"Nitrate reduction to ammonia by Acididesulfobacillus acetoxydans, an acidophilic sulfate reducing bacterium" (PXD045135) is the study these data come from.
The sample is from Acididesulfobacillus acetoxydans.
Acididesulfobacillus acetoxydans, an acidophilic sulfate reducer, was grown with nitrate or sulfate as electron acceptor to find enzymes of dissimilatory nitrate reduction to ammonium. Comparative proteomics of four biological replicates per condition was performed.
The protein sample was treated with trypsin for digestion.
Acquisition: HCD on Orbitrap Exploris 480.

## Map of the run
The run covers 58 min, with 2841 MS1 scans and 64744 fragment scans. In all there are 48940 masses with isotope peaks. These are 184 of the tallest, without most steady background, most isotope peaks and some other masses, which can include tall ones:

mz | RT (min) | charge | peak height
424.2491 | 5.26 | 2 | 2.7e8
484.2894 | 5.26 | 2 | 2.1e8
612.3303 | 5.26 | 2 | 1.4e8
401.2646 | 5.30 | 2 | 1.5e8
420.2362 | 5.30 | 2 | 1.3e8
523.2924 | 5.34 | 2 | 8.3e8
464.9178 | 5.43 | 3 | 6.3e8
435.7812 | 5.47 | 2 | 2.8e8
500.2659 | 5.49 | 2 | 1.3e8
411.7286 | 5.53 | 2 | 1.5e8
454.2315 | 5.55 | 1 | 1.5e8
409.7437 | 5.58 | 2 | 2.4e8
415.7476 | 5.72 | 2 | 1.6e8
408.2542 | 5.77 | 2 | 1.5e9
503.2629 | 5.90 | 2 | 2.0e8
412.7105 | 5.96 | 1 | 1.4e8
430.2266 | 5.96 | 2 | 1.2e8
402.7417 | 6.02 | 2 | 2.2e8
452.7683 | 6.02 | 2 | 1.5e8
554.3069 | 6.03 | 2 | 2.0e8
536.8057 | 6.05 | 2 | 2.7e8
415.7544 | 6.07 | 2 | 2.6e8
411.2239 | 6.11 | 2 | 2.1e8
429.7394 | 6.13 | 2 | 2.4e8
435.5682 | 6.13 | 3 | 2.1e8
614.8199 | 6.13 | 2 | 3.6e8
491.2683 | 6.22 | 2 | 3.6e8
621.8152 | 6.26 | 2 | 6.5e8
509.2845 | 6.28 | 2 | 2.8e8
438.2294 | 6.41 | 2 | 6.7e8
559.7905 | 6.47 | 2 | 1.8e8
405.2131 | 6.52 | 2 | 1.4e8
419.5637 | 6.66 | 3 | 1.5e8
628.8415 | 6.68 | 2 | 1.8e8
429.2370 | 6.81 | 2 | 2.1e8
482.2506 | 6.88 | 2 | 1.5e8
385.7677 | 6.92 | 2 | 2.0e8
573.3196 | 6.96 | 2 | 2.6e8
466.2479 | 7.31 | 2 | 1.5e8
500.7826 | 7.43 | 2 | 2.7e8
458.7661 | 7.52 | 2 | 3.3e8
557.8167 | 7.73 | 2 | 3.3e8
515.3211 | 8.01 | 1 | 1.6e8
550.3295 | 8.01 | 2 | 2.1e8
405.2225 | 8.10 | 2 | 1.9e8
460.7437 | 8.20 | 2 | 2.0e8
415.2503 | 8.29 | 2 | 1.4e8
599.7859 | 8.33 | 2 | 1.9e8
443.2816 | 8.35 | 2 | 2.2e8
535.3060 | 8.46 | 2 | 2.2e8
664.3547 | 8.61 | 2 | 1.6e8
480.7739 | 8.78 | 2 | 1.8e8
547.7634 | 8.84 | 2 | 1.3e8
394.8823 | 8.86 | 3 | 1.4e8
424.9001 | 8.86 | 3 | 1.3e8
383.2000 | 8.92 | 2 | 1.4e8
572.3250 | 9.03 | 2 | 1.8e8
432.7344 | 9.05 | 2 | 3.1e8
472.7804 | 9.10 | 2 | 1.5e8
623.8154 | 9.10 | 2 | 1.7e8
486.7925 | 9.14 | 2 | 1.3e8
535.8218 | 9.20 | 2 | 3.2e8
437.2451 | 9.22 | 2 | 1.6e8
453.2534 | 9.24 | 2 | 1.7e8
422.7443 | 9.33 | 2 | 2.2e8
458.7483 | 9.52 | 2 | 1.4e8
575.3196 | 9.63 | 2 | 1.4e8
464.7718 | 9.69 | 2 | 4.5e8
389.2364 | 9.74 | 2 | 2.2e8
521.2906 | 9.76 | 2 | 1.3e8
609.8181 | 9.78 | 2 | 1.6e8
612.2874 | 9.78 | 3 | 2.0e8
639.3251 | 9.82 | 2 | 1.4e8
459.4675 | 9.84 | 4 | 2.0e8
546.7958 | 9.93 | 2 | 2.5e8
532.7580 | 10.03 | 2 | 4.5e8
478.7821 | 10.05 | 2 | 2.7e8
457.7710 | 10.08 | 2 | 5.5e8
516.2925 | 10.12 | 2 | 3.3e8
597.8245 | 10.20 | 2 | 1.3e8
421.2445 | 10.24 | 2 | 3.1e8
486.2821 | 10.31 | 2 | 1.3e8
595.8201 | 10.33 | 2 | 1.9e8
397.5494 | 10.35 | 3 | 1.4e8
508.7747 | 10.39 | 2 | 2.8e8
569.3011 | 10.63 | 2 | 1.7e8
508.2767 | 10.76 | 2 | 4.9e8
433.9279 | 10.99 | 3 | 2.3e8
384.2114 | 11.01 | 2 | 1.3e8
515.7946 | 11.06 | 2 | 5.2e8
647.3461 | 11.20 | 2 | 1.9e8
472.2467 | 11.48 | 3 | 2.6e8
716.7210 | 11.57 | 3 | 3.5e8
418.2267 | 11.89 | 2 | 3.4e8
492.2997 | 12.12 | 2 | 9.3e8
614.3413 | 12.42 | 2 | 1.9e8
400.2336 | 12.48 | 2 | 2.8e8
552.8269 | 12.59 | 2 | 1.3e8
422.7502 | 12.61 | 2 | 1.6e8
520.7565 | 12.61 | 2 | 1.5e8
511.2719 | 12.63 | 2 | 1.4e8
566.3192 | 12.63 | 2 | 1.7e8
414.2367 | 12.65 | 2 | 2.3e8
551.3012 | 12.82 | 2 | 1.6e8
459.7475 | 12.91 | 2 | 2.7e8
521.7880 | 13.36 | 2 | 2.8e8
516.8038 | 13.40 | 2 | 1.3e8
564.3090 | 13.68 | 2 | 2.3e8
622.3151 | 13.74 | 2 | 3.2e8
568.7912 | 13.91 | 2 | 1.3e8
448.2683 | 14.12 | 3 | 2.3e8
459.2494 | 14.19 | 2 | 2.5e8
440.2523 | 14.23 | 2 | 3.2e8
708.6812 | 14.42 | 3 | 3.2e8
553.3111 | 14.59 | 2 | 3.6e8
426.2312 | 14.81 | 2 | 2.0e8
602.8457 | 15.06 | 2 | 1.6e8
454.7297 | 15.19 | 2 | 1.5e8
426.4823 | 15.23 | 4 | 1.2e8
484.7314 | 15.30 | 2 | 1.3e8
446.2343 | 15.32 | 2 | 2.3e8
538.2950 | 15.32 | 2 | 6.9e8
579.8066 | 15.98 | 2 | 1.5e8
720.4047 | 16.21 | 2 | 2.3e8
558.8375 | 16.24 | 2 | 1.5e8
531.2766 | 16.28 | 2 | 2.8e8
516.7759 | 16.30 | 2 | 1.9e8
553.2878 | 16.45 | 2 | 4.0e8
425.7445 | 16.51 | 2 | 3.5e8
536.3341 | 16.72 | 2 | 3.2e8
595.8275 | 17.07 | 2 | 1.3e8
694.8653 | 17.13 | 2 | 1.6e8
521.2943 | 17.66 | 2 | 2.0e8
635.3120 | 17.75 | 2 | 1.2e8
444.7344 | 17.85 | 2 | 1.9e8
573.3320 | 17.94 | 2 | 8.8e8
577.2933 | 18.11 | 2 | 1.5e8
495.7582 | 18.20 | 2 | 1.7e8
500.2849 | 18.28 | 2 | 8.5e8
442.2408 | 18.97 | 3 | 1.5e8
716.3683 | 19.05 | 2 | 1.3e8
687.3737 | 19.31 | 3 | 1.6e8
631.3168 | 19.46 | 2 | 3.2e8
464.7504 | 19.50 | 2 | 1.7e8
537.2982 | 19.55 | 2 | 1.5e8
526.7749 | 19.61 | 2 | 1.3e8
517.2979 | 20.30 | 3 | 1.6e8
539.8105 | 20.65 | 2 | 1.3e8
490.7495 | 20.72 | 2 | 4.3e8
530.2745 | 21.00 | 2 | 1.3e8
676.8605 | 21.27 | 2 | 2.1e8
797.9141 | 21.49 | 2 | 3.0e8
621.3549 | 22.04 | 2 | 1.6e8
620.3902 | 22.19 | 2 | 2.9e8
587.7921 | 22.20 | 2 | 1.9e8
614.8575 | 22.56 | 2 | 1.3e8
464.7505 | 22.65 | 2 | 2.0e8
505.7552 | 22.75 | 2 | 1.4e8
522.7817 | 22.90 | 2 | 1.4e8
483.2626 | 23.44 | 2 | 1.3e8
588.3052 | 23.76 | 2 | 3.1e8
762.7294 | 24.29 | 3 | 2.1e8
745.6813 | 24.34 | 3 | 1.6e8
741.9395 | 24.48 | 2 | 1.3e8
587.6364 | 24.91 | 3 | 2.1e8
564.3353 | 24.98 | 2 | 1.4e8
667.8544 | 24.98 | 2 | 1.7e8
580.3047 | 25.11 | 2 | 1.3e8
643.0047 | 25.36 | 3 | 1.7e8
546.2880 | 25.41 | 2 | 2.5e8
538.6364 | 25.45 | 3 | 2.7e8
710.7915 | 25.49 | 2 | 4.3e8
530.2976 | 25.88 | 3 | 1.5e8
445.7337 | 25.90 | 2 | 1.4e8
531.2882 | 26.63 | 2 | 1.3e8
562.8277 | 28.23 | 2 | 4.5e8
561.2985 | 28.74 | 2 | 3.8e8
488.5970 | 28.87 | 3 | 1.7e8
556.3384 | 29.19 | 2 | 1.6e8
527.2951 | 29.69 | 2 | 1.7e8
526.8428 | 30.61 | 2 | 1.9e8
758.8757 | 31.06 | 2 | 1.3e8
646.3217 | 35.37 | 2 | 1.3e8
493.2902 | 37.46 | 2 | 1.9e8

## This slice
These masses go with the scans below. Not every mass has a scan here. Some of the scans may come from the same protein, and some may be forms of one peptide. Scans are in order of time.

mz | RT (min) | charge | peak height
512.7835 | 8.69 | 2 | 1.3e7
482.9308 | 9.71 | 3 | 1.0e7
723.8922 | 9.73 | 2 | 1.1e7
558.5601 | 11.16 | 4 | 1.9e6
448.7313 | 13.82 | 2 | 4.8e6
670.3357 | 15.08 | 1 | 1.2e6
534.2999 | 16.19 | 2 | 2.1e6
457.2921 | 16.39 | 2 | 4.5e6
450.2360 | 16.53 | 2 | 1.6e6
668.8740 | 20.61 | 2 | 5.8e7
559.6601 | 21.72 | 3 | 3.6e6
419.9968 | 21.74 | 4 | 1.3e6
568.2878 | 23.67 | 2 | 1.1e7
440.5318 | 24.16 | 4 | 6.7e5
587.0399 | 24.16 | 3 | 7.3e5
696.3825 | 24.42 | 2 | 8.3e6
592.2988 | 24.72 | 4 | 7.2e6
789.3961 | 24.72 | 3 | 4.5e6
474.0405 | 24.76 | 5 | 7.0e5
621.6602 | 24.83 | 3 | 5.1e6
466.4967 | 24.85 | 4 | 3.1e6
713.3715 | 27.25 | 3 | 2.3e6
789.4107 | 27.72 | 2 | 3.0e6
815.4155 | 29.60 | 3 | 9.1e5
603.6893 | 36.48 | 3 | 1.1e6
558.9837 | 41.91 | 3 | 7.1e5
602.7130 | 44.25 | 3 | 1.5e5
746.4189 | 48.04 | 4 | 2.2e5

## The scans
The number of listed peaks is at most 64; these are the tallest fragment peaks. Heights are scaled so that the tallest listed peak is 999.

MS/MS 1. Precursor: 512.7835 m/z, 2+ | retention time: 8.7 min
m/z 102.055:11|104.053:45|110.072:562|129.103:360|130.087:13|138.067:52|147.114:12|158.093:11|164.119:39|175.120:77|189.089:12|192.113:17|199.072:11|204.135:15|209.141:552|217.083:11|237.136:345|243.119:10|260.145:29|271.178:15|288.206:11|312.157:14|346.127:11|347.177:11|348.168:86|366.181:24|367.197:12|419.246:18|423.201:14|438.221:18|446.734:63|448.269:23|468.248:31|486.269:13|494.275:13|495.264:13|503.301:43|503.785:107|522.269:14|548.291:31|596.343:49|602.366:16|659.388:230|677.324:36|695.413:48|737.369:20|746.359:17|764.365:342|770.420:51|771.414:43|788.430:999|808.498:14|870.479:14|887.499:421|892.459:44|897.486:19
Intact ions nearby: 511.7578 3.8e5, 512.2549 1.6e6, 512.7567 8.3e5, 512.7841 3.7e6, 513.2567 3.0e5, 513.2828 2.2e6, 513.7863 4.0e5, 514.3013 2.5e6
Putative IDs:
1) HVEGVTNLR [very strong, 99%]
Annotation: 102.055 -> imm E; 110.072 -> imm H; 158.093 -> y1-NH3; 175.120 -> y1; 209.141 -> a2; 237.136 -> b2; 271.178 -> y2-NH3; 288.206 -> y2; 348.168 -> b3-H2O; 366.181 -> b3; 423.201 -> b4; 486.269 -> y4-NH3; 494.275 -> a5; 503.301 -> y4; 522.269 -> b5; 602.366 -> y5; 659.388 -> y6; 737.369 -> b7; 770.420 -> y7-H2O; 788.430 -> y7; 870.479 -> y8-NH3; 887.499 -> y8

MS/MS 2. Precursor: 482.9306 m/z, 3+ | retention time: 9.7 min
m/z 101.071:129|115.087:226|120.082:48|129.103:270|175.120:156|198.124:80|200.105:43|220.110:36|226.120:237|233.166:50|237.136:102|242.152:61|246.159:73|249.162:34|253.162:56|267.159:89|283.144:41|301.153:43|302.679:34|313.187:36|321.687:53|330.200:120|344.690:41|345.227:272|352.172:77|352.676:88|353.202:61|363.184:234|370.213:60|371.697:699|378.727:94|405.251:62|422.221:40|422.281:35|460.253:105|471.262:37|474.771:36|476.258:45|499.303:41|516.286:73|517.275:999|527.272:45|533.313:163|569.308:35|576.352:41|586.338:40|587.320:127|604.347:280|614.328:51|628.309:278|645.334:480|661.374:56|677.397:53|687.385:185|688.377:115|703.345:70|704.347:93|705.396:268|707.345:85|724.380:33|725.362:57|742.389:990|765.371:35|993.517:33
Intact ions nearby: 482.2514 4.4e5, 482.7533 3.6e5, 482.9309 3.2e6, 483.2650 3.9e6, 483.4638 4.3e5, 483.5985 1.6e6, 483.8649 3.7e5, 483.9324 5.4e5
Putative IDs:
1) KYLQATPQGDVAR [very strong, 99%]
Annotation: 101.071 -> imm Q; 175.120 -> y1; 198.124 -> int(PQ-CO); 200.105 -> int(QA); 226.120 -> int(PQ); 242.152 -> int(LQ); 246.159 -> y2; 267.159 -> b4^2; 283.144 -> int(PQG); 301.153 -> int(QAT); 302.679 -> b5^2; 313.187 -> int(LQA); 344.690 -> b6-NH3^2; 345.227 -> y3; 353.202 -> b6^2; 363.184 -> y7-NH3^2; 371.697 -> y7^2; 405.251 -> b3; 422.221 -> y8^2; 460.253 -> y4; 516.286 -> b4-NH3; 517.275 -> y5; 533.313 -> b4; 569.308 -> y11-H2O^2; 576.352 -> a5; 586.338 -> b5-H2O; 587.320 -> b5-NH3; 604.347 -> b5; 628.309 -> y6-NH3; 645.334 -> y6; 677.397 -> a6; 687.385 -> b6-H2O; 705.396 -> b6; 724.380 -> y7-H2O; 725.362 -> y7-NH3; 742.389 -> y7

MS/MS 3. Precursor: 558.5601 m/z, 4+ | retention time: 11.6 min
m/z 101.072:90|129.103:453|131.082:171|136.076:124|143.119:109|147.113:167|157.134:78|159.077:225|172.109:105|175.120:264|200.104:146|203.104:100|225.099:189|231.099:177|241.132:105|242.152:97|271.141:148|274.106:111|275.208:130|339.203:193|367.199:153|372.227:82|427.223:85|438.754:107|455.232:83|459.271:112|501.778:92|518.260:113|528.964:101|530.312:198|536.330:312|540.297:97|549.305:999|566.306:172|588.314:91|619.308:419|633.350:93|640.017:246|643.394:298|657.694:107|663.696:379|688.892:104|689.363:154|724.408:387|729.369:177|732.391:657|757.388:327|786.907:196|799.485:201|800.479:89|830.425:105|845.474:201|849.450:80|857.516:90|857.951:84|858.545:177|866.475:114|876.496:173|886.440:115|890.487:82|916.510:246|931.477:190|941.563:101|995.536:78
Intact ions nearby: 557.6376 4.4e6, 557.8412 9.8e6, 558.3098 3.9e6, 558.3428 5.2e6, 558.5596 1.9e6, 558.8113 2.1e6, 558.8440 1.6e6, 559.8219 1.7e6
Putative IDs: unknown

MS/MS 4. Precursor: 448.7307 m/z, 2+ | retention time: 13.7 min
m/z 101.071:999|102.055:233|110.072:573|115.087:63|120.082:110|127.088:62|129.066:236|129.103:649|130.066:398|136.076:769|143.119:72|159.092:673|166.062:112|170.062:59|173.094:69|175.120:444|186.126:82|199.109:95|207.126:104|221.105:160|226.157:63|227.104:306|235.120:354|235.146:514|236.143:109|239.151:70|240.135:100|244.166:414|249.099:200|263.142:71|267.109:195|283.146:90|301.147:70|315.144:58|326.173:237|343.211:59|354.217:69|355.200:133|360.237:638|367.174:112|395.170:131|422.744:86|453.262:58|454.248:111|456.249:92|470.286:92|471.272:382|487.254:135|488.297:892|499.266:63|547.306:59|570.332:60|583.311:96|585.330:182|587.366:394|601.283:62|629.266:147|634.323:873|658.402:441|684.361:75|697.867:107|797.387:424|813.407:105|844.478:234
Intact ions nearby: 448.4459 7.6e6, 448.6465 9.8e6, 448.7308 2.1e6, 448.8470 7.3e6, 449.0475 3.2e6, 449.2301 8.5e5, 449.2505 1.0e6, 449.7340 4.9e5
Putative IDs:
1) VYFDQPK [very strong, 98%]
Annotation: 101.071 -> imm Q; 120.082 -> imm F; 129.103 -> y1-H2O; 136.076 -> imm Y; 226.157 -> y2-H2O; 235.146 -> a2; 244.166 -> y2; 263.142 -> b2; 354.217 -> y3-H2O; 355.200 -> y3-NH3; 487.254 -> y4; 634.323 -> y5; 797.387 -> y6
Another precursor seems to contribute: GAEHPHLAQKPEVWAVQGKR, charge 5, m/z 448.45; its peaks: 129.066 -> b2; 175.120 -> y1; 360.237 -> y3; 395.170 -> b4; 488.297 -> y4; 587.366 -> y5; 658.402 -> y6; 813.407 -> b8; 844.478 -> y7

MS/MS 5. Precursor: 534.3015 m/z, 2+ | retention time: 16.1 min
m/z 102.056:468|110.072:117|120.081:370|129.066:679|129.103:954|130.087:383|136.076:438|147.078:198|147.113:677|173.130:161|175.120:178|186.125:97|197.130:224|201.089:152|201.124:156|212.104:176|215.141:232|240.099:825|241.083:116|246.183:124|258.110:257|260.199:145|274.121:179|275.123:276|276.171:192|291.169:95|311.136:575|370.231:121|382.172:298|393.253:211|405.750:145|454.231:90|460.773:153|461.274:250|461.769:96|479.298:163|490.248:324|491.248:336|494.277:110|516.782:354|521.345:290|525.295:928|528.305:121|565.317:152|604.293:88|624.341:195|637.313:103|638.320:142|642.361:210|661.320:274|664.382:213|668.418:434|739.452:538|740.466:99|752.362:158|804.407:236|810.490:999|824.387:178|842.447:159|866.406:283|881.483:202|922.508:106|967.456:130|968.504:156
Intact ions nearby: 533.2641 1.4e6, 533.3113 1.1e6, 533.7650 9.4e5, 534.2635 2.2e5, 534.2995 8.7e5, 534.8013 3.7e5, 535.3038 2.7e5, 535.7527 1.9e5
Putative IDs:
1) EQAAFKFVK [very strong, 99%]
Annotation: 102.056 -> a1; 120.081 -> imm F; 129.103 -> y1-H2O; 130.087 -> y1-NH3; 147.113 -> y1; 240.099 -> b2-H2O; 241.083 -> b2-NH3; 246.183 -> y2; 258.110 -> b2; 276.171 -> int(FK); 311.136 -> b3-H2O; 370.231 -> y6^2; 382.172 -> b4-H2O; 393.253 -> y3; 405.750 -> y7^2; 494.277 -> int(AFKF); 521.345 -> y4; 525.295 -> precursor-H2O^2; 668.418 -> y5; 739.452 -> y6; 804.407 -> b7-H2O; 810.490 -> y7

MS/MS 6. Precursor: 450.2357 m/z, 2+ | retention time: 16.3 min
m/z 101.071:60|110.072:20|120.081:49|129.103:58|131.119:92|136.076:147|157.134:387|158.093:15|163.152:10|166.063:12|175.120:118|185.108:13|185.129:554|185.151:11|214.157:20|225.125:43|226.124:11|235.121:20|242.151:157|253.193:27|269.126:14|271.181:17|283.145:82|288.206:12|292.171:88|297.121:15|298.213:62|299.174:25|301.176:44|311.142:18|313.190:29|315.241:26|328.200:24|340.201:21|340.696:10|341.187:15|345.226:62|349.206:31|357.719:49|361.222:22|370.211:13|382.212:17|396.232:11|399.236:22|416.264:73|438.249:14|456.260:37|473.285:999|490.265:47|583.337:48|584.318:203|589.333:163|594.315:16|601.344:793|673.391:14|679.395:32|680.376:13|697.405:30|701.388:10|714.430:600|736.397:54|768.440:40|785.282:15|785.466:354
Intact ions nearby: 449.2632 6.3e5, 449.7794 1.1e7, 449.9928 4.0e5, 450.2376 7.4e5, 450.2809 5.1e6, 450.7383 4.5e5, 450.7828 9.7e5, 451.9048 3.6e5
Putative IDs:
1) YFVESVR [strong, 90%]
Annotation: 120.081 -> imm F; 136.076 -> imm Y; 158.093 -> y1-NH3; 175.120 -> y1; 283.145 -> a2; 311.142 -> b2; 361.222 -> y3; 382.212 -> a3; 490.265 -> y4; 589.333 -> y5; 736.397 -> y6
Another precursor seems to contribute: LALQGAGIR, charge 2, m/z 449.78; its peaks: 185.129 -> b2; 288.206 -> y2; 298.213 -> b3; 345.226 -> y3; 416.264 -> y4; 473.285 -> y5; 601.344 -> y6; 714.430 -> y7; 785.466 -> y8

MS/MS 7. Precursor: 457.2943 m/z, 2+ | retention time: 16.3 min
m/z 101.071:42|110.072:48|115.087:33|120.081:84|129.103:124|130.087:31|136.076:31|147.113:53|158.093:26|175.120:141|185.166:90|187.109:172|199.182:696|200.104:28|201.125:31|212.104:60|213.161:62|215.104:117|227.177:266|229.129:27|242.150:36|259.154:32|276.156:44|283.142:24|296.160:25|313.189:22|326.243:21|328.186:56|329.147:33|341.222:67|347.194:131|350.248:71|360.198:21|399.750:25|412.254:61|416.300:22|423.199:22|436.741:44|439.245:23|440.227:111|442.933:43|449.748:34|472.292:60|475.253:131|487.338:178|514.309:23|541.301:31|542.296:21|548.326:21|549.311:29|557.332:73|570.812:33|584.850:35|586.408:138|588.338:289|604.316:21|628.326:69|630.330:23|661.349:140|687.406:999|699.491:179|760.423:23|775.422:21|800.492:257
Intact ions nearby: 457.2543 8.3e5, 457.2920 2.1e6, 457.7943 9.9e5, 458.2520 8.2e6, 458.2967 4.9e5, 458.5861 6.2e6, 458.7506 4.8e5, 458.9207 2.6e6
Putative IDs:
1) IIVLQAEK [very strong, 99%]
Annotation: 101.071 -> imm Q; 129.103 -> y1-H2O; 130.087 -> y1-NH3; 147.113 -> y1; 185.166 -> int(IV-CO); 199.182 -> a2; 200.104 -> int(QA); 213.161 -> int(IV); 227.177 -> b2; 242.150 -> int(LQ); 276.156 -> y2; 313.189 -> int(LQA); 326.243 -> b3; 329.147 -> int(QAE); 341.222 -> int(VLQ); 347.194 -> y3; 412.254 -> int(VLQA); 475.253 -> y4; 588.338 -> y5; 687.406 -> y6; 800.492 -> y7

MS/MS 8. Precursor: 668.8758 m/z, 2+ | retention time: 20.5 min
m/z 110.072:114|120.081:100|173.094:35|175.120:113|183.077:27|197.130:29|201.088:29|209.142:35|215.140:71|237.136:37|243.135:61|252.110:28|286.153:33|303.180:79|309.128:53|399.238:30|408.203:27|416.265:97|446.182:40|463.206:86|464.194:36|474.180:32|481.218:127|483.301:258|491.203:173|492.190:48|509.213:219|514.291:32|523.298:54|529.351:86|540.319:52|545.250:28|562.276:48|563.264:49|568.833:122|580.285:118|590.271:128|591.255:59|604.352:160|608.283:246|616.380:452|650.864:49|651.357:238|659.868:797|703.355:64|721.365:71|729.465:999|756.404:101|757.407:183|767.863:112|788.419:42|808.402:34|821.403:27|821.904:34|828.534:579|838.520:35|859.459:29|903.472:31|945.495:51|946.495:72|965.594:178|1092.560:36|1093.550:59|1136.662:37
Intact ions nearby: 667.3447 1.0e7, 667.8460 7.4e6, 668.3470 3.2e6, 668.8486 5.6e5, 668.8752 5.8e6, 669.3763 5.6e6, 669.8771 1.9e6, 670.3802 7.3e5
Putative IDs:
1) EAGNHVISILGAR [very strong, 99%]
Annotation: 110.072 -> imm H; 173.094 -> a2; 175.120 -> y1; 183.077 -> b2-H2O; 201.088 -> b2; 209.142 -> int(HV-CO); 237.136 -> int(HV); 252.110 -> int(NH); 286.153 -> y3-NH3; 303.180 -> y3; 399.238 -> y4-NH3; 408.203 -> int(GNHV); 416.265 -> y4; 481.218 -> a5; 483.301 -> y9^2; 491.203 -> b5-H2O; 492.190 -> b5-NH3; 509.213 -> b5; 529.351 -> y5; 540.319 -> y10^2; 568.833 -> y11^2; 580.285 -> a6; 590.271 -> b6-H2O; 591.255 -> b6-NH3; 604.352 -> y12^2; 608.283 -> b6; 616.380 -> y6; 659.868 -> precursor-H2O^2; 703.355 -> b7-H2O; 721.365 -> b7; 729.465 -> y7; 808.402 -> b8; 828.534 -> y8; 903.472 -> b9-H2O; 965.594 -> y9; 1136.662 -> y11

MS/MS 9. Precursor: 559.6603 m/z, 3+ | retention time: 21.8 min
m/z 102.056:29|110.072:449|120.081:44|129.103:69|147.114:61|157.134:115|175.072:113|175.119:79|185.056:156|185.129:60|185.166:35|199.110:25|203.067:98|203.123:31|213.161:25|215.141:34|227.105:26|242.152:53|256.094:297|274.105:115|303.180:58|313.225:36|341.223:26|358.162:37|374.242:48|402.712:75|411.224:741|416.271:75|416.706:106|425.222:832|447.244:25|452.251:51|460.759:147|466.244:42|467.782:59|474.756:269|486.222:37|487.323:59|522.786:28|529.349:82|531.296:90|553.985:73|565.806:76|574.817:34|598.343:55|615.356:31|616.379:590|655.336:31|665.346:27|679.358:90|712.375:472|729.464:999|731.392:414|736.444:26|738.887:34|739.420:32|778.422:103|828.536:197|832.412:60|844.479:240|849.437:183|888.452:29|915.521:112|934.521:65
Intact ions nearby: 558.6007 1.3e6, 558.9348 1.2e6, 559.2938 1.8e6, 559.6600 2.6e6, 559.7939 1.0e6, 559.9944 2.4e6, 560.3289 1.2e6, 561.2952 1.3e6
Relative to scan 8, this peptide measures about 340.22 Da heavier. Recurring here: scan 8's y1, y3, y5, y6, y7 and y8. Shifted by that mass: scan 8's b5 to 849.437 (b8 here).
Putative IDs:
1) ALREAGNHVISILGAR [very strong, 99%]
Annotation: 102.056 -> imm E; 110.072 -> imm H; 157.134 -> a2; 175.119 -> y1; 185.129 -> b2; 185.166 -> int(VI-CO); 213.161 -> int(VI); 242.152 -> int(LGA); 303.180 -> y3; 416.706 -> b8-NH3^2; 425.222 -> b8^2; 466.244 -> b9-NH3^2; 474.756 -> b9^2; 522.786 -> b10-NH3^2; 529.349 -> y5; 531.296 -> b10^2; 553.985 -> precursor-NH3^3; 565.806 -> b11-H2O^2; 574.817 -> b11^2; 616.379 -> y6; 712.375 -> b7; 729.464 -> y7; 828.536 -> y8; 832.412 -> b8-NH3; 849.437 -> b8
Another precursor seems to contribute: DSALDEIQVK, charge 2, m/z 559.29; its peaks: 147.114 -> y1; 203.067 -> b2; 274.105 -> b3; 374.242 -> y3; 487.323 -> y4; 731.392 -> y6; 844.479 -> y7; 915.521 -> y8

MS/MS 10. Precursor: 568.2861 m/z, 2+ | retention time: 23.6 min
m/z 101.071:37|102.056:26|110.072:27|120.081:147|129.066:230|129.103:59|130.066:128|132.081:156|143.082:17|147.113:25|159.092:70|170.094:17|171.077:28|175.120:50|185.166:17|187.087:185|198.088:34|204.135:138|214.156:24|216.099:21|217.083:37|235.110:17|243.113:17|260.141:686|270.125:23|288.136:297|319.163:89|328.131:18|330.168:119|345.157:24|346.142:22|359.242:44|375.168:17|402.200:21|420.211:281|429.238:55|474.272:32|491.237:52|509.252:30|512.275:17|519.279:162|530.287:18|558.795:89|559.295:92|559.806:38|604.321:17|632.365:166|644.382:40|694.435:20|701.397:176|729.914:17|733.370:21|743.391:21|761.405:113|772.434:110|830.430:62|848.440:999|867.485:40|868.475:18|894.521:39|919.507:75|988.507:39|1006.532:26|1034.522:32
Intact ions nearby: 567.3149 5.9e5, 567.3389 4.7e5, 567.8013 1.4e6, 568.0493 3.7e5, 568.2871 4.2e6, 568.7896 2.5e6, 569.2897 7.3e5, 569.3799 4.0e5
Putative IDs:
1) TWSELVTDGK [very strong, 99%]
Annotation: 102.056 -> imm E; 129.103 -> y1-H2O; 147.113 -> y1; 159.092 -> imm W; 204.135 -> y2; 217.083 -> int(SE); 260.141 -> y5^2; 270.125 -> b2-H2O; 288.136 -> b2; 319.163 -> y3; 330.168 -> int(SEL); 375.168 -> b3; 402.200 -> y4-H2O; 420.211 -> y4; 429.238 -> int(SELV); 509.252 -> y9-NH3^2; 519.279 -> y5; 632.365 -> y6; 743.391 -> y7-H2O; 761.405 -> y7; 830.430 -> y8-H2O; 848.440 -> y8; 1034.522 -> y9

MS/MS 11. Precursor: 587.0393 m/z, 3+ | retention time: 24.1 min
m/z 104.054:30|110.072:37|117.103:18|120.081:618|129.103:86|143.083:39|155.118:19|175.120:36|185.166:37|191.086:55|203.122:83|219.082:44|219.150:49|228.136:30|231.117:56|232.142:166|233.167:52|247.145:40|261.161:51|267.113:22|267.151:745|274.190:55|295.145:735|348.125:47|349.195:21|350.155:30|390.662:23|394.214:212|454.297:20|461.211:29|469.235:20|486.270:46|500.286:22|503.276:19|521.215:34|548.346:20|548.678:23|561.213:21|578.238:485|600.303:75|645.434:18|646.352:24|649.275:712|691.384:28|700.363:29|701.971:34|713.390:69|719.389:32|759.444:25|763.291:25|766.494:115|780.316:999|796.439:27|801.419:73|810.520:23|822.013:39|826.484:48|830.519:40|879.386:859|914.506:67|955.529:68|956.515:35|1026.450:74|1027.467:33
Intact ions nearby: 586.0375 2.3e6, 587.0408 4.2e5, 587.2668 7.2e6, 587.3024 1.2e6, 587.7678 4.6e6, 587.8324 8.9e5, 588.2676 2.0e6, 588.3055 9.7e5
Putative IDs:
1) VQEIIRIPPITRVPK [strong, 90%]
Annotation: 129.103 -> y1-H2O; 228.136 -> b2; 454.297 -> y8^2; 645.434 -> y11^2; 701.971 -> y12^2; 766.494 -> y13^2; 810.520 -> y7; 822.013 -> y14-NH3^2; 830.519 -> y14^2
Another precursor seems to contribute: IFLTAEPEVR, charge 2, m/z 587.83; its peaks: 175.120 -> y1; 261.161 -> b2; 274.190 -> y2; 500.286 -> y4; 700.363 -> y6; 801.419 -> y7; 914.506 -> y8

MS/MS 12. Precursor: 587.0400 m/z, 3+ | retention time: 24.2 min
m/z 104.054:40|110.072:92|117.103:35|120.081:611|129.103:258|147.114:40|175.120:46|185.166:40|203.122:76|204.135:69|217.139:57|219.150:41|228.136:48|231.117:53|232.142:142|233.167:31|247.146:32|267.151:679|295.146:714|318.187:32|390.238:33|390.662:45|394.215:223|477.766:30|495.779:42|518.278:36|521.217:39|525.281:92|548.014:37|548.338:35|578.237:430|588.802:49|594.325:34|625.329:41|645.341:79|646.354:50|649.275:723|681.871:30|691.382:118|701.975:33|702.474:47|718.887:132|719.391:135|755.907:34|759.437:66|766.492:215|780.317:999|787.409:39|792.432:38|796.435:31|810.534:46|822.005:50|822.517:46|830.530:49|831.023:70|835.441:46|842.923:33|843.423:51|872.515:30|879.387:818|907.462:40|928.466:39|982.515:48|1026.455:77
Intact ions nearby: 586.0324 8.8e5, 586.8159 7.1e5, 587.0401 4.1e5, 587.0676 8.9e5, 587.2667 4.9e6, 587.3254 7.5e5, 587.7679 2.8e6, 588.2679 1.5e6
Same precursor as scan 11 and at about the same time. Recurring here: scan 11's b2, y7, y12^2, y13^2 and y14^2.
Putative IDs:
1) VQEIIRIPPITRVPK [strong, 90%]
Annotation: 129.103 -> y1-H2O; 147.114 -> y1; 228.136 -> b2; 701.975 -> y12^2; 702.474 -> y12^2+i; 766.492 -> y13^2; 810.534 -> y7; 822.005 -> y14-NH3^2; 830.530 -> y14^2
Another precursor seems to contribute: SKGPHGVTAFLVDKDTPGFSVGK, charge 4, m/z 586.82; its peaks: 204.135 -> y2; 390.238 -> y4; 691.382 -> y7; 792.432 -> y8; 907.462 -> y9; 982.515 -> b10

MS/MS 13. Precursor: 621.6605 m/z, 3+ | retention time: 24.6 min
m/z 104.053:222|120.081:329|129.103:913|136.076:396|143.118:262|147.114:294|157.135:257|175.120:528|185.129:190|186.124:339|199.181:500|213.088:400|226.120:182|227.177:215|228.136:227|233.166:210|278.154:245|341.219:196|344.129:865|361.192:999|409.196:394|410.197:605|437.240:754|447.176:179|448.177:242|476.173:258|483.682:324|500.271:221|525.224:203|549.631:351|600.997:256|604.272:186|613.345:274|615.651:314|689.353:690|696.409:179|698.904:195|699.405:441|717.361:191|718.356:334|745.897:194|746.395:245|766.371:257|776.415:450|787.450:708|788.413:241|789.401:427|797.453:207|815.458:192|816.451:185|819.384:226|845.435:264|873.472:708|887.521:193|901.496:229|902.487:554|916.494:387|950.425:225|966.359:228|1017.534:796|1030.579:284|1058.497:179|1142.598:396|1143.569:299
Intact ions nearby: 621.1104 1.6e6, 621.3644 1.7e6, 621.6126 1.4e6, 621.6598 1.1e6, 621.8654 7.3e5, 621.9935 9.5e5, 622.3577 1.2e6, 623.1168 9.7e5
Putative IDs:
1) SERIPLTVMDFNRER [strong, 90%]
Annotation: 104.053 -> imm M; 120.081 -> imm F; 175.120 -> y1; 361.192 -> y5^2; 410.197 -> y6-NH3^2; 549.631 -> y13^3; 615.651 -> precursor-H2O^3; 689.353 -> y11^2; 696.409 -> b6; 745.897 -> y12^2; 746.395 -> y12^2+i; 797.453 -> b7; 819.384 -> y6-NH3; 950.425 -> y7-NH3; 1142.598 -> b10

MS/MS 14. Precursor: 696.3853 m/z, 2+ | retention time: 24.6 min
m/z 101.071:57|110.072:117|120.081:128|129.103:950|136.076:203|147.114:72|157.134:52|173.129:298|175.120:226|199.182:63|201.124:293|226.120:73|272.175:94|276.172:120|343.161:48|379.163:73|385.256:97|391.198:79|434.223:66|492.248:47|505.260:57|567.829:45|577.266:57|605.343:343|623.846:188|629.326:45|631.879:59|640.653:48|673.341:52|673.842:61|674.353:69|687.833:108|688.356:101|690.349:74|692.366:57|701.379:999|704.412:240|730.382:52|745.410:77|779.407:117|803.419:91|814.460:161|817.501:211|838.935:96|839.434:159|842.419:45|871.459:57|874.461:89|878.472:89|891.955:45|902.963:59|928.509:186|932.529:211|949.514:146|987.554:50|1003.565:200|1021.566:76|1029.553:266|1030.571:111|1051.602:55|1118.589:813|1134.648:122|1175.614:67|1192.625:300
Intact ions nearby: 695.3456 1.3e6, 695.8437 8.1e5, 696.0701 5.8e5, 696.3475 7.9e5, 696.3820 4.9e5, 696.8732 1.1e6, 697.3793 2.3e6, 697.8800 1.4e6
Putative IDs: unidentified
Several fragments fit a peptide of similar m/z: FKDADLVGYPLR, charge 2, m/z 697.38; its peaks: 175.120 -> y1; 276.172 -> b2; 385.256 -> y3; 391.198 -> b3; 577.266 -> b5; 605.343 -> y5; 690.349 -> b6; 704.412 -> y6; 1118.589 -> y10

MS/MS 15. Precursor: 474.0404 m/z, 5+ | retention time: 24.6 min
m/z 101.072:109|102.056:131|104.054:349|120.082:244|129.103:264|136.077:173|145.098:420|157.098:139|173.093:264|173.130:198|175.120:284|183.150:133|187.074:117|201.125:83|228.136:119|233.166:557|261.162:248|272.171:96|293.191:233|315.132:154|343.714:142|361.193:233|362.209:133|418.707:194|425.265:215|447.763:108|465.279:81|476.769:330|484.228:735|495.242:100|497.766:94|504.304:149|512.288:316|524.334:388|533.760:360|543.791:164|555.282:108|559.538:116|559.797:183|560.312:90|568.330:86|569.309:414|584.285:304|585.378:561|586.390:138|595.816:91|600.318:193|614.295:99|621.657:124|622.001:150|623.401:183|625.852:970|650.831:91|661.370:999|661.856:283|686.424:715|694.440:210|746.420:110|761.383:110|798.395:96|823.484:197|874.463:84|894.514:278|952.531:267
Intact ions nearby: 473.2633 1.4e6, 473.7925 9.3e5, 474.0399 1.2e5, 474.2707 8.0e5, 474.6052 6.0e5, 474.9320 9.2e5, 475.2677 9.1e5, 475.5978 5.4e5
Putative IDs:
1) MDEKSERIPLTVMDFNRER [strong, 90%]
Annotation: 102.056 -> imm E; 104.054 -> imm M; 120.082 -> imm F; 175.120 -> y1; 361.193 -> y5^2; 418.707 -> y6^2; 484.228 -> y7^2; 495.242 -> b8^2; 533.760 -> y8^2; 584.285 -> y9^2; 600.318 -> b10^2; 621.657 -> y15^3; 650.831 -> b11^2
Another precursor seems to contribute: VGEQIAEAVVLHR, charge 3, m/z 474.27; its peaks: 157.098 -> b2; 425.265 -> y3; 524.334 -> y4; 623.401 -> y5; 694.440 -> y6; 823.484 -> y7; 894.514 -> y8

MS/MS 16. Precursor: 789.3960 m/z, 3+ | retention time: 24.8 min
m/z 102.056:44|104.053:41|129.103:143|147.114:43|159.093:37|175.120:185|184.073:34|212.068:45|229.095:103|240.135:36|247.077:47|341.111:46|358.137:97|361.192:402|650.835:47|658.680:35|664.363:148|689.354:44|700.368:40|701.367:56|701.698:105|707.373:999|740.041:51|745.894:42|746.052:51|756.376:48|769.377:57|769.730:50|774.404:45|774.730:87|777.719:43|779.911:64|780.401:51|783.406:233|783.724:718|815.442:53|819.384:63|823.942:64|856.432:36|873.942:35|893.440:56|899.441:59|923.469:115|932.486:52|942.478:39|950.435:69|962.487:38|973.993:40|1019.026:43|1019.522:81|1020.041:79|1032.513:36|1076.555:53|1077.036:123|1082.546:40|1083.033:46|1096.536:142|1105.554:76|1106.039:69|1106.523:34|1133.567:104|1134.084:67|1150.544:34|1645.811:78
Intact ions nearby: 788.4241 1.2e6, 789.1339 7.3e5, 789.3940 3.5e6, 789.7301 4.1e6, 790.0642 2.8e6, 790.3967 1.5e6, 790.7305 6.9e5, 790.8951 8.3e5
Same neutral mass as scan 15, in a different charge state and at about the same time. Recurring here: that scan's b11^2, y1 and y5^2.
Putative IDs:
1) MDEKSERIPLTVMDFNRER [strong, 90%]
Annotation: 102.056 -> imm E; 104.053 -> imm M; 175.120 -> y1; 247.077 -> b2; 361.192 -> y5^2; 650.835 -> b11^2; 689.354 -> y11^2; 700.368 -> b12^2; 707.373 -> y17^3; 745.894 -> y12^2; 783.724 -> precursor-NH3^3; 815.442 -> y13-NH3^2; 819.384 -> y6-NH3; 823.942 -> y13^2; 923.469 -> y15-NH3^2; 1096.536 -> b18^2; 1150.544 -> y9-NH3; 1645.811 -> b14

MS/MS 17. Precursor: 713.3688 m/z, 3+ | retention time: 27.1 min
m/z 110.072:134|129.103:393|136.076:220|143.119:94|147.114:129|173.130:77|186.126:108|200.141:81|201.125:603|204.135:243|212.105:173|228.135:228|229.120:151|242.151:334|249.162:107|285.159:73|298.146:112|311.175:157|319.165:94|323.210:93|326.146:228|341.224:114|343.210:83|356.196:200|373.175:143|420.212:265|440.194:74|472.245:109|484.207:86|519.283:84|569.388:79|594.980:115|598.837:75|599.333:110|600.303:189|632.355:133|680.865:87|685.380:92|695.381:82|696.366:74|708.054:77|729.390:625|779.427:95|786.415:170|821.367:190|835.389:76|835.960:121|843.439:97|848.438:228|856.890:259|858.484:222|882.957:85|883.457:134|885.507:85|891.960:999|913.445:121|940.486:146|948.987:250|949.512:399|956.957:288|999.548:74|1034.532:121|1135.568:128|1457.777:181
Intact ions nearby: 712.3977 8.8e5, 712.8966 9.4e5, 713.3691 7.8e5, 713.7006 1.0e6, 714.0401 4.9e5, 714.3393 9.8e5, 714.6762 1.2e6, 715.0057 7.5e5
Against scan 10, the neutral mass is about 1002.53 Da heavier. The peaks in common include that scan's y1, y2, y3, y4, y5, y8 and y9.
Putative IDs:
1) AGLNPNNPPKTWSELVTDGK [very strong, 99%]
Annotation: 129.103 -> y1-H2O; 147.114 -> y1; 173.130 -> int(VT-CO); 186.126 -> y2-H2O; 200.141 -> int(LN-CO); 201.125 -> int(VT); 204.135 -> y2; 212.105 -> int(NP); 228.135 -> int(LN); 242.151 -> b3; 285.159 -> int(GLN); 319.165 -> y3; 323.210 -> int(PPK); 326.146 -> int(NPN); 356.196 -> b4; 373.175 -> int(VTDG); 420.212 -> y4; 440.194 -> int(NPNN); 519.283 -> y5; 680.865 -> y12^2; 729.390 -> y13^2; 786.415 -> y14^2; 843.439 -> y15^2; 848.438 -> y8; 882.957 -> y16-H2O^2; 883.457 -> y16-NH3^2; 891.960 -> y16^2; 948.987 -> y17^2; 1034.532 -> y9; 1135.568 -> y10; 1457.777 -> y13

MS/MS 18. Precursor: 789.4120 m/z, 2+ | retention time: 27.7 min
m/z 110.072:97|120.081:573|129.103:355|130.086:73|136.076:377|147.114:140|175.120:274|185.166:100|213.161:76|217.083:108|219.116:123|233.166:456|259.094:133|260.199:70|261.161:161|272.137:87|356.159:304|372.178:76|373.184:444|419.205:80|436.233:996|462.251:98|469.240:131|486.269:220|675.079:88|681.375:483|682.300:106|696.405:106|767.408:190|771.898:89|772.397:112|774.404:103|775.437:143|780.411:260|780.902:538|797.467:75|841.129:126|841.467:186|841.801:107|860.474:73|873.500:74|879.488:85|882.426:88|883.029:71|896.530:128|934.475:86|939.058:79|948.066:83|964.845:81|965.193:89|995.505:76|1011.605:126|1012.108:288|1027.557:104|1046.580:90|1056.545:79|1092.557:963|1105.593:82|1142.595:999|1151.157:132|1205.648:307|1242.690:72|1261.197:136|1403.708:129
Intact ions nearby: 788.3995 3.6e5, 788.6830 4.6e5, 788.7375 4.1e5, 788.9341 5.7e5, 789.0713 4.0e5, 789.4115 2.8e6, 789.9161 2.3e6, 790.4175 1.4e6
Compared with scan 13, this peptide measures about 285.15 Da lighter. Recurring here: that scan's b6, b7, b10 and y1.
Putative IDs:
1) SERIPLTVMDFNR [very strong, 99%]
Annotation: 120.081 -> imm F; 175.120 -> y1; 217.083 -> b2; 272.137 -> y2-NH3; 356.159 -> b3-NH3; 373.184 -> b3; 419.205 -> y3-NH3; 436.233 -> y3; 469.240 -> b4-NH3; 486.269 -> b4; 681.375 -> y11^2; 682.300 -> y5; 696.405 -> b6; 780.411 -> precursor-H2O^2; 780.902 -> precursor-NH3^2; 797.467 -> b7; 879.488 -> b8-NH3; 882.426 -> y7; 896.530 -> b8; 995.505 -> y8; 1027.557 -> b9; 1092.557 -> y9; 1142.595 -> b10; 1205.648 -> y10; 1403.708 -> b12

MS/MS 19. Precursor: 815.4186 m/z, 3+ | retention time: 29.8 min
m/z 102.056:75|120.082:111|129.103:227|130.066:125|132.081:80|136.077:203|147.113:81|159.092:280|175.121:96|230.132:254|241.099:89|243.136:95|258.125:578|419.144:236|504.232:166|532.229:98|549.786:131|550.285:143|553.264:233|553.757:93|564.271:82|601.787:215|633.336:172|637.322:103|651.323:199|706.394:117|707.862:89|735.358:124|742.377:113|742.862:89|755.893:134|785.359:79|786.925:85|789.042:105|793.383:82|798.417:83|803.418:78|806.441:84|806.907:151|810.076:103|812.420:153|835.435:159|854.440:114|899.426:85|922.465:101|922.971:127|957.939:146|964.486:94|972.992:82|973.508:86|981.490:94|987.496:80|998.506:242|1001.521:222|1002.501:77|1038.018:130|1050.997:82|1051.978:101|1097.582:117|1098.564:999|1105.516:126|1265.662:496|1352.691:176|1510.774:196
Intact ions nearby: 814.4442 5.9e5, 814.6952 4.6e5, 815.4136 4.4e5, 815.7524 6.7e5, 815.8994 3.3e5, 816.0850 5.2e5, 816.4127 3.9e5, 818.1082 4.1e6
Putative IDs:
1) WAIETGYIGTSPAVYETAQMKK [very strong, 99%]
Annotation: 102.056 -> imm E; 129.103 -> y1-H2O; 136.077 -> imm Y; 147.113 -> y1; 159.092 -> imm W; 230.132 -> a2; 258.125 -> b2; 633.336 -> y11^2; 706.394 -> y6; 755.893 -> y14^2; 803.418 -> y15-H2O^2; 812.420 -> y15^2; 835.435 -> y7; 922.465 -> y17^2; 922.971 -> y17^2+i; 964.486 -> y18-NH3^2; 972.992 -> y18^2; 981.490 -> y8-NH3; 998.506 -> y8; 1097.582 -> y9; 1265.662 -> y11; 1352.691 -> y12; 1510.774 -> y14
Another precursor seems to contribute: SSEDLPFSTIYSQR, charge 2, m/z 815.40; its peaks: 175.121 -> y1; 419.144 -> b4; 532.229 -> b5; 854.440 -> y7; 1098.564 -> y9

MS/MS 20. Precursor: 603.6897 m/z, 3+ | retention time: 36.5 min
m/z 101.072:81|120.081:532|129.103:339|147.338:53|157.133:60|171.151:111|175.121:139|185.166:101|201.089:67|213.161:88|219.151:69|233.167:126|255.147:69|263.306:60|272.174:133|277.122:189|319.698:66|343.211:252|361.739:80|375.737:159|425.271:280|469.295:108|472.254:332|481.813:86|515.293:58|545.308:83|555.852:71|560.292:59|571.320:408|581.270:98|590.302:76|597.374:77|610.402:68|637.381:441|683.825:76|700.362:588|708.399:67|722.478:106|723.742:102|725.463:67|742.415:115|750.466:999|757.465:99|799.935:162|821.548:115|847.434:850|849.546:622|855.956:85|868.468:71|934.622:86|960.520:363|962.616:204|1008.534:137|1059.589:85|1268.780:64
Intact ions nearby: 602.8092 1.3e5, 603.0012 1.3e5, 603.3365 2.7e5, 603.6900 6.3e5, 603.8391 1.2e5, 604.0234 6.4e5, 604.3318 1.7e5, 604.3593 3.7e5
Putative IDs:
1) RQLAPAIVLFEVEAPR [very strong, 99%]
Annotation: 101.072 -> imm Q; 120.081 -> imm F; 175.121 -> y1; 185.166 -> int(IV-CO); 201.089 -> int(EA); 213.161 -> int(IV); 255.147 -> y2-NH3; 272.174 -> y2; 277.122 -> int(FE); 343.211 -> y3; 375.737 -> b7^2; 425.271 -> b8^2; 469.295 -> b4; 472.254 -> y4; 481.813 -> b9^2; 571.320 -> y5; 637.381 -> b6; 700.362 -> y6; 750.466 -> b7; 847.434 -> y7; 934.622 -> a9; 960.520 -> y8; 962.616 -> b9; 1059.589 -> y9

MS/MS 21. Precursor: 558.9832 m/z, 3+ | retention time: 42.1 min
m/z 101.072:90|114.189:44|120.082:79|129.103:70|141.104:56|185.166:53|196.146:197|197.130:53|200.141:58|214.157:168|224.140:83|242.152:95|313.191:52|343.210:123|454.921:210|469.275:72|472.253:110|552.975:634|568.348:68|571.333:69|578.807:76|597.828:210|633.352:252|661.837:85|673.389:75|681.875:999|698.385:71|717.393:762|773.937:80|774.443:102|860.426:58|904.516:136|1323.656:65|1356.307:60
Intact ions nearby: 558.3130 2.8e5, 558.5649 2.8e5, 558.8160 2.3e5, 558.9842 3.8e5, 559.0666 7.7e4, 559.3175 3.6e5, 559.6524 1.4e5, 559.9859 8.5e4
Putative IDs:
1) QLAPAIVLFEVEAPR plus a sodium ion in place of a proton (+21.982 Da), site not determined [strong, 90%]
Annotation: 101.072 -> a1; 120.082 -> imm F; 214.157 -> a2; 224.140 -> b2-H2O; 242.152 -> b2; 313.191 -> b3; 343.210 -> y3; 454.921 -> y12^3; 472.253 -> y4; 552.975 -> precursor-H2O^3; 597.828 -> y10^2; 633.352 -> y11^2; 681.875 -> y12^2; 717.393 -> y13^2; 773.937 -> y14^2; 774.443 -> y14^2+i

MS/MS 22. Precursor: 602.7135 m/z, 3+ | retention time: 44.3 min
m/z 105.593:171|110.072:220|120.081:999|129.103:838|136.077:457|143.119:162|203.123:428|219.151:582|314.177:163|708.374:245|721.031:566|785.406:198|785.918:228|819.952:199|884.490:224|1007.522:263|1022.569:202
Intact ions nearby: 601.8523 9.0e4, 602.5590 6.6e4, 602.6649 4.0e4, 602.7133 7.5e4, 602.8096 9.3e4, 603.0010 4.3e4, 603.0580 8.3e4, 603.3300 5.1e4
Putative IDs: no peptide assigned

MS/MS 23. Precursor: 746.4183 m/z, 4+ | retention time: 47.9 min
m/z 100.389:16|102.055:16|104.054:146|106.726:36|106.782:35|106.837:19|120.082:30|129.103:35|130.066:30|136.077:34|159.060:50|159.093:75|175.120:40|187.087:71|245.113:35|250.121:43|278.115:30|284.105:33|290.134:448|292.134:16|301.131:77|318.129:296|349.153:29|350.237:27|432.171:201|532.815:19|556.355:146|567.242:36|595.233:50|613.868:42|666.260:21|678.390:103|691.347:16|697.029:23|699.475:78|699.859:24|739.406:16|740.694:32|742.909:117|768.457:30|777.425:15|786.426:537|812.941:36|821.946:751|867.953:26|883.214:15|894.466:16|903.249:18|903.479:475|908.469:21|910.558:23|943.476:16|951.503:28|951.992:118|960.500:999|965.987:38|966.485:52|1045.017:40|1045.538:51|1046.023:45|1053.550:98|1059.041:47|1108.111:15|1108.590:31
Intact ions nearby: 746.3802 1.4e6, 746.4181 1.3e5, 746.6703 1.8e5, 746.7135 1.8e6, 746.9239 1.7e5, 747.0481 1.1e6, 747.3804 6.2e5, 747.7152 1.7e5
Putative IDs:
1) VLTQNVLPQAALTAAQQQADALLSKFKD [weak, 60%]
Annotation: 120.082 -> imm F; 245.113 -> y2-NH3; 768.457 -> b7; 867.953 -> y16^2; 951.503 -> y18-NH3^2; 1108.111 -> y21^2

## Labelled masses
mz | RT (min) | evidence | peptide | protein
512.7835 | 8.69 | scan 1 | HVEGVTNLR | CheW-like domain protein (A0A8S0WHX1)
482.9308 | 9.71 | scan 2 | KYLQATPQGDVAR | Bacterial extracellular solute-binding protein (A0A8S0WDU3)
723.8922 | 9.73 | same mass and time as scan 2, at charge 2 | KYLQATPQGDVAR | Bacterial extracellular solute-binding protein (A0A8S0WDU3)
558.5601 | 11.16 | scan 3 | unassigned | -
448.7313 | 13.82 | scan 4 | VYFDQPK | Bacterial extracellular solute-binding protein (A0A8S0WDU3)
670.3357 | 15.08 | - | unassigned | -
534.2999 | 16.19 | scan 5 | EQAAFKFVK | Bacterial extracellular solute-binding protein (A0A8S0WDU3)
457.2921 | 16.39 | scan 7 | IIVLQAEK | CheW-like domain protein (A0A8S0WHX1)
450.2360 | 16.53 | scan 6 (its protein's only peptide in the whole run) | YFVESVR | Yabg protease sporulation-specific peptidase u57 bh0058 ortholog spore family b.subtilis (A0A8S0WE57) (rests on one peptide)
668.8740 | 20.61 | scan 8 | EAGNHVISILGAR | Cytochrome-c3 hydrogenase, gamma subunit (A0A8S0WPS0)
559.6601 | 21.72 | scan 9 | ALREAGNHVISILGAR | Cytochrome-c3 hydrogenase, gamma subunit (A0A8S0WPS0)
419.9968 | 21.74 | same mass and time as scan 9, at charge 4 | ALREAGNHVISILGAR | Cytochrome-c3 hydrogenase, gamma subunit (A0A8S0WPS0)
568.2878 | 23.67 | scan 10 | TWSELVTDGK | Bacterial extracellular solute-binding protein (A0A8S0WDU3)
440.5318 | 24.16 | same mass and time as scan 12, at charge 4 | VQEIIRIPPITRVPK | CheW-like domain protein (A0A8S0WHX1)
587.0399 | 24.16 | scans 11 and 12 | VQEIIRIPPITRVPK | CheW-like domain protein (A0A8S0WHX1)
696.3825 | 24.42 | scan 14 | unassigned | -
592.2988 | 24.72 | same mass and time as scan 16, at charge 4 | MDEKSERIPLTVMDFNRER | Cytochrome-c3 hydrogenase, gamma subunit (A0A8S0WPS0)
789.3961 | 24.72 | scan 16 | MDEKSERIPLTVMDFNRER | Cytochrome-c3 hydrogenase, gamma subunit (A0A8S0WPS0)
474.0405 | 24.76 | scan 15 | MDEKSERIPLTVMDFNRER | Cytochrome-c3 hydrogenase, gamma subunit (A0A8S0WPS0)
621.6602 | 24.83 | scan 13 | SERIPLTVMDFNRER | Cytochrome-c3 hydrogenase, gamma subunit (A0A8S0WPS0)
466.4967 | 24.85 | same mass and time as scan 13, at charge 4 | SERIPLTVMDFNRER | Cytochrome-c3 hydrogenase, gamma subunit (A0A8S0WPS0)
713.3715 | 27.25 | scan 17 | AGLNPNNPPKTWSELVTDGK | Bacterial extracellular solute-binding protein (A0A8S0WDU3)
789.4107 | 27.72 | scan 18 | SERIPLTVMDFNR | Cytochrome-c3 hydrogenase, gamma subunit (A0A8S0WPS0)
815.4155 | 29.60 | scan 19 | WAIETGYIGTSPAVYETAQMKK | Bacterial extracellular solute-binding protein (A0A8S0WDU3)
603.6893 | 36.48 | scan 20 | RQLAPAIVLFEVEAPR | Cytochrome-c3 hydrogenase, gamma subunit (A0A8S0WPS0)
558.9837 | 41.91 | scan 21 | QLAPAIVLFEVEAPR, carrying a sodium ion in place of a proton (+21.982 Da) at an undetermined site | Cytochrome-c3 hydrogenase, gamma subunit (A0A8S0WPS0)
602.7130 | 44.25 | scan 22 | unassigned | -
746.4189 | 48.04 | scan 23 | VLTQNVLPQAALTAAQQQADALLSKFKD (uncertain) | Bacterial extracellular solute-binding protein (A0A8S0WDU3), if the peptide is right

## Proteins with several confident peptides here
- Scans 1, 7, 11 and 12: 3 peptides of CheW-like domain protein (DEACI_0274, A0A8S0WHX1). These scans cover residues 23-37, 41-49 and 75-82 of its 148 residues.
- Scans 2, 4, 5, 10, 17 and 19: 6 peptides of Bacterial extracellular solute-binding protein (DEACI_0178, A0A8S0WDU3). These scans cover residues 173-192, 233-239, 328-336 and 347-380 of its 436 residues. Scan 23 may belong here too.
- Scans 8, 9, 13, 15, 16, 18, 20 and 21: 7 peptides of Cytochrome-c3 hydrogenase, gamma subunit (DEACI_2508, A0A8S0WPS0). These scans cover residues 10-25, 40-58 and 121-136 of its 281 residues.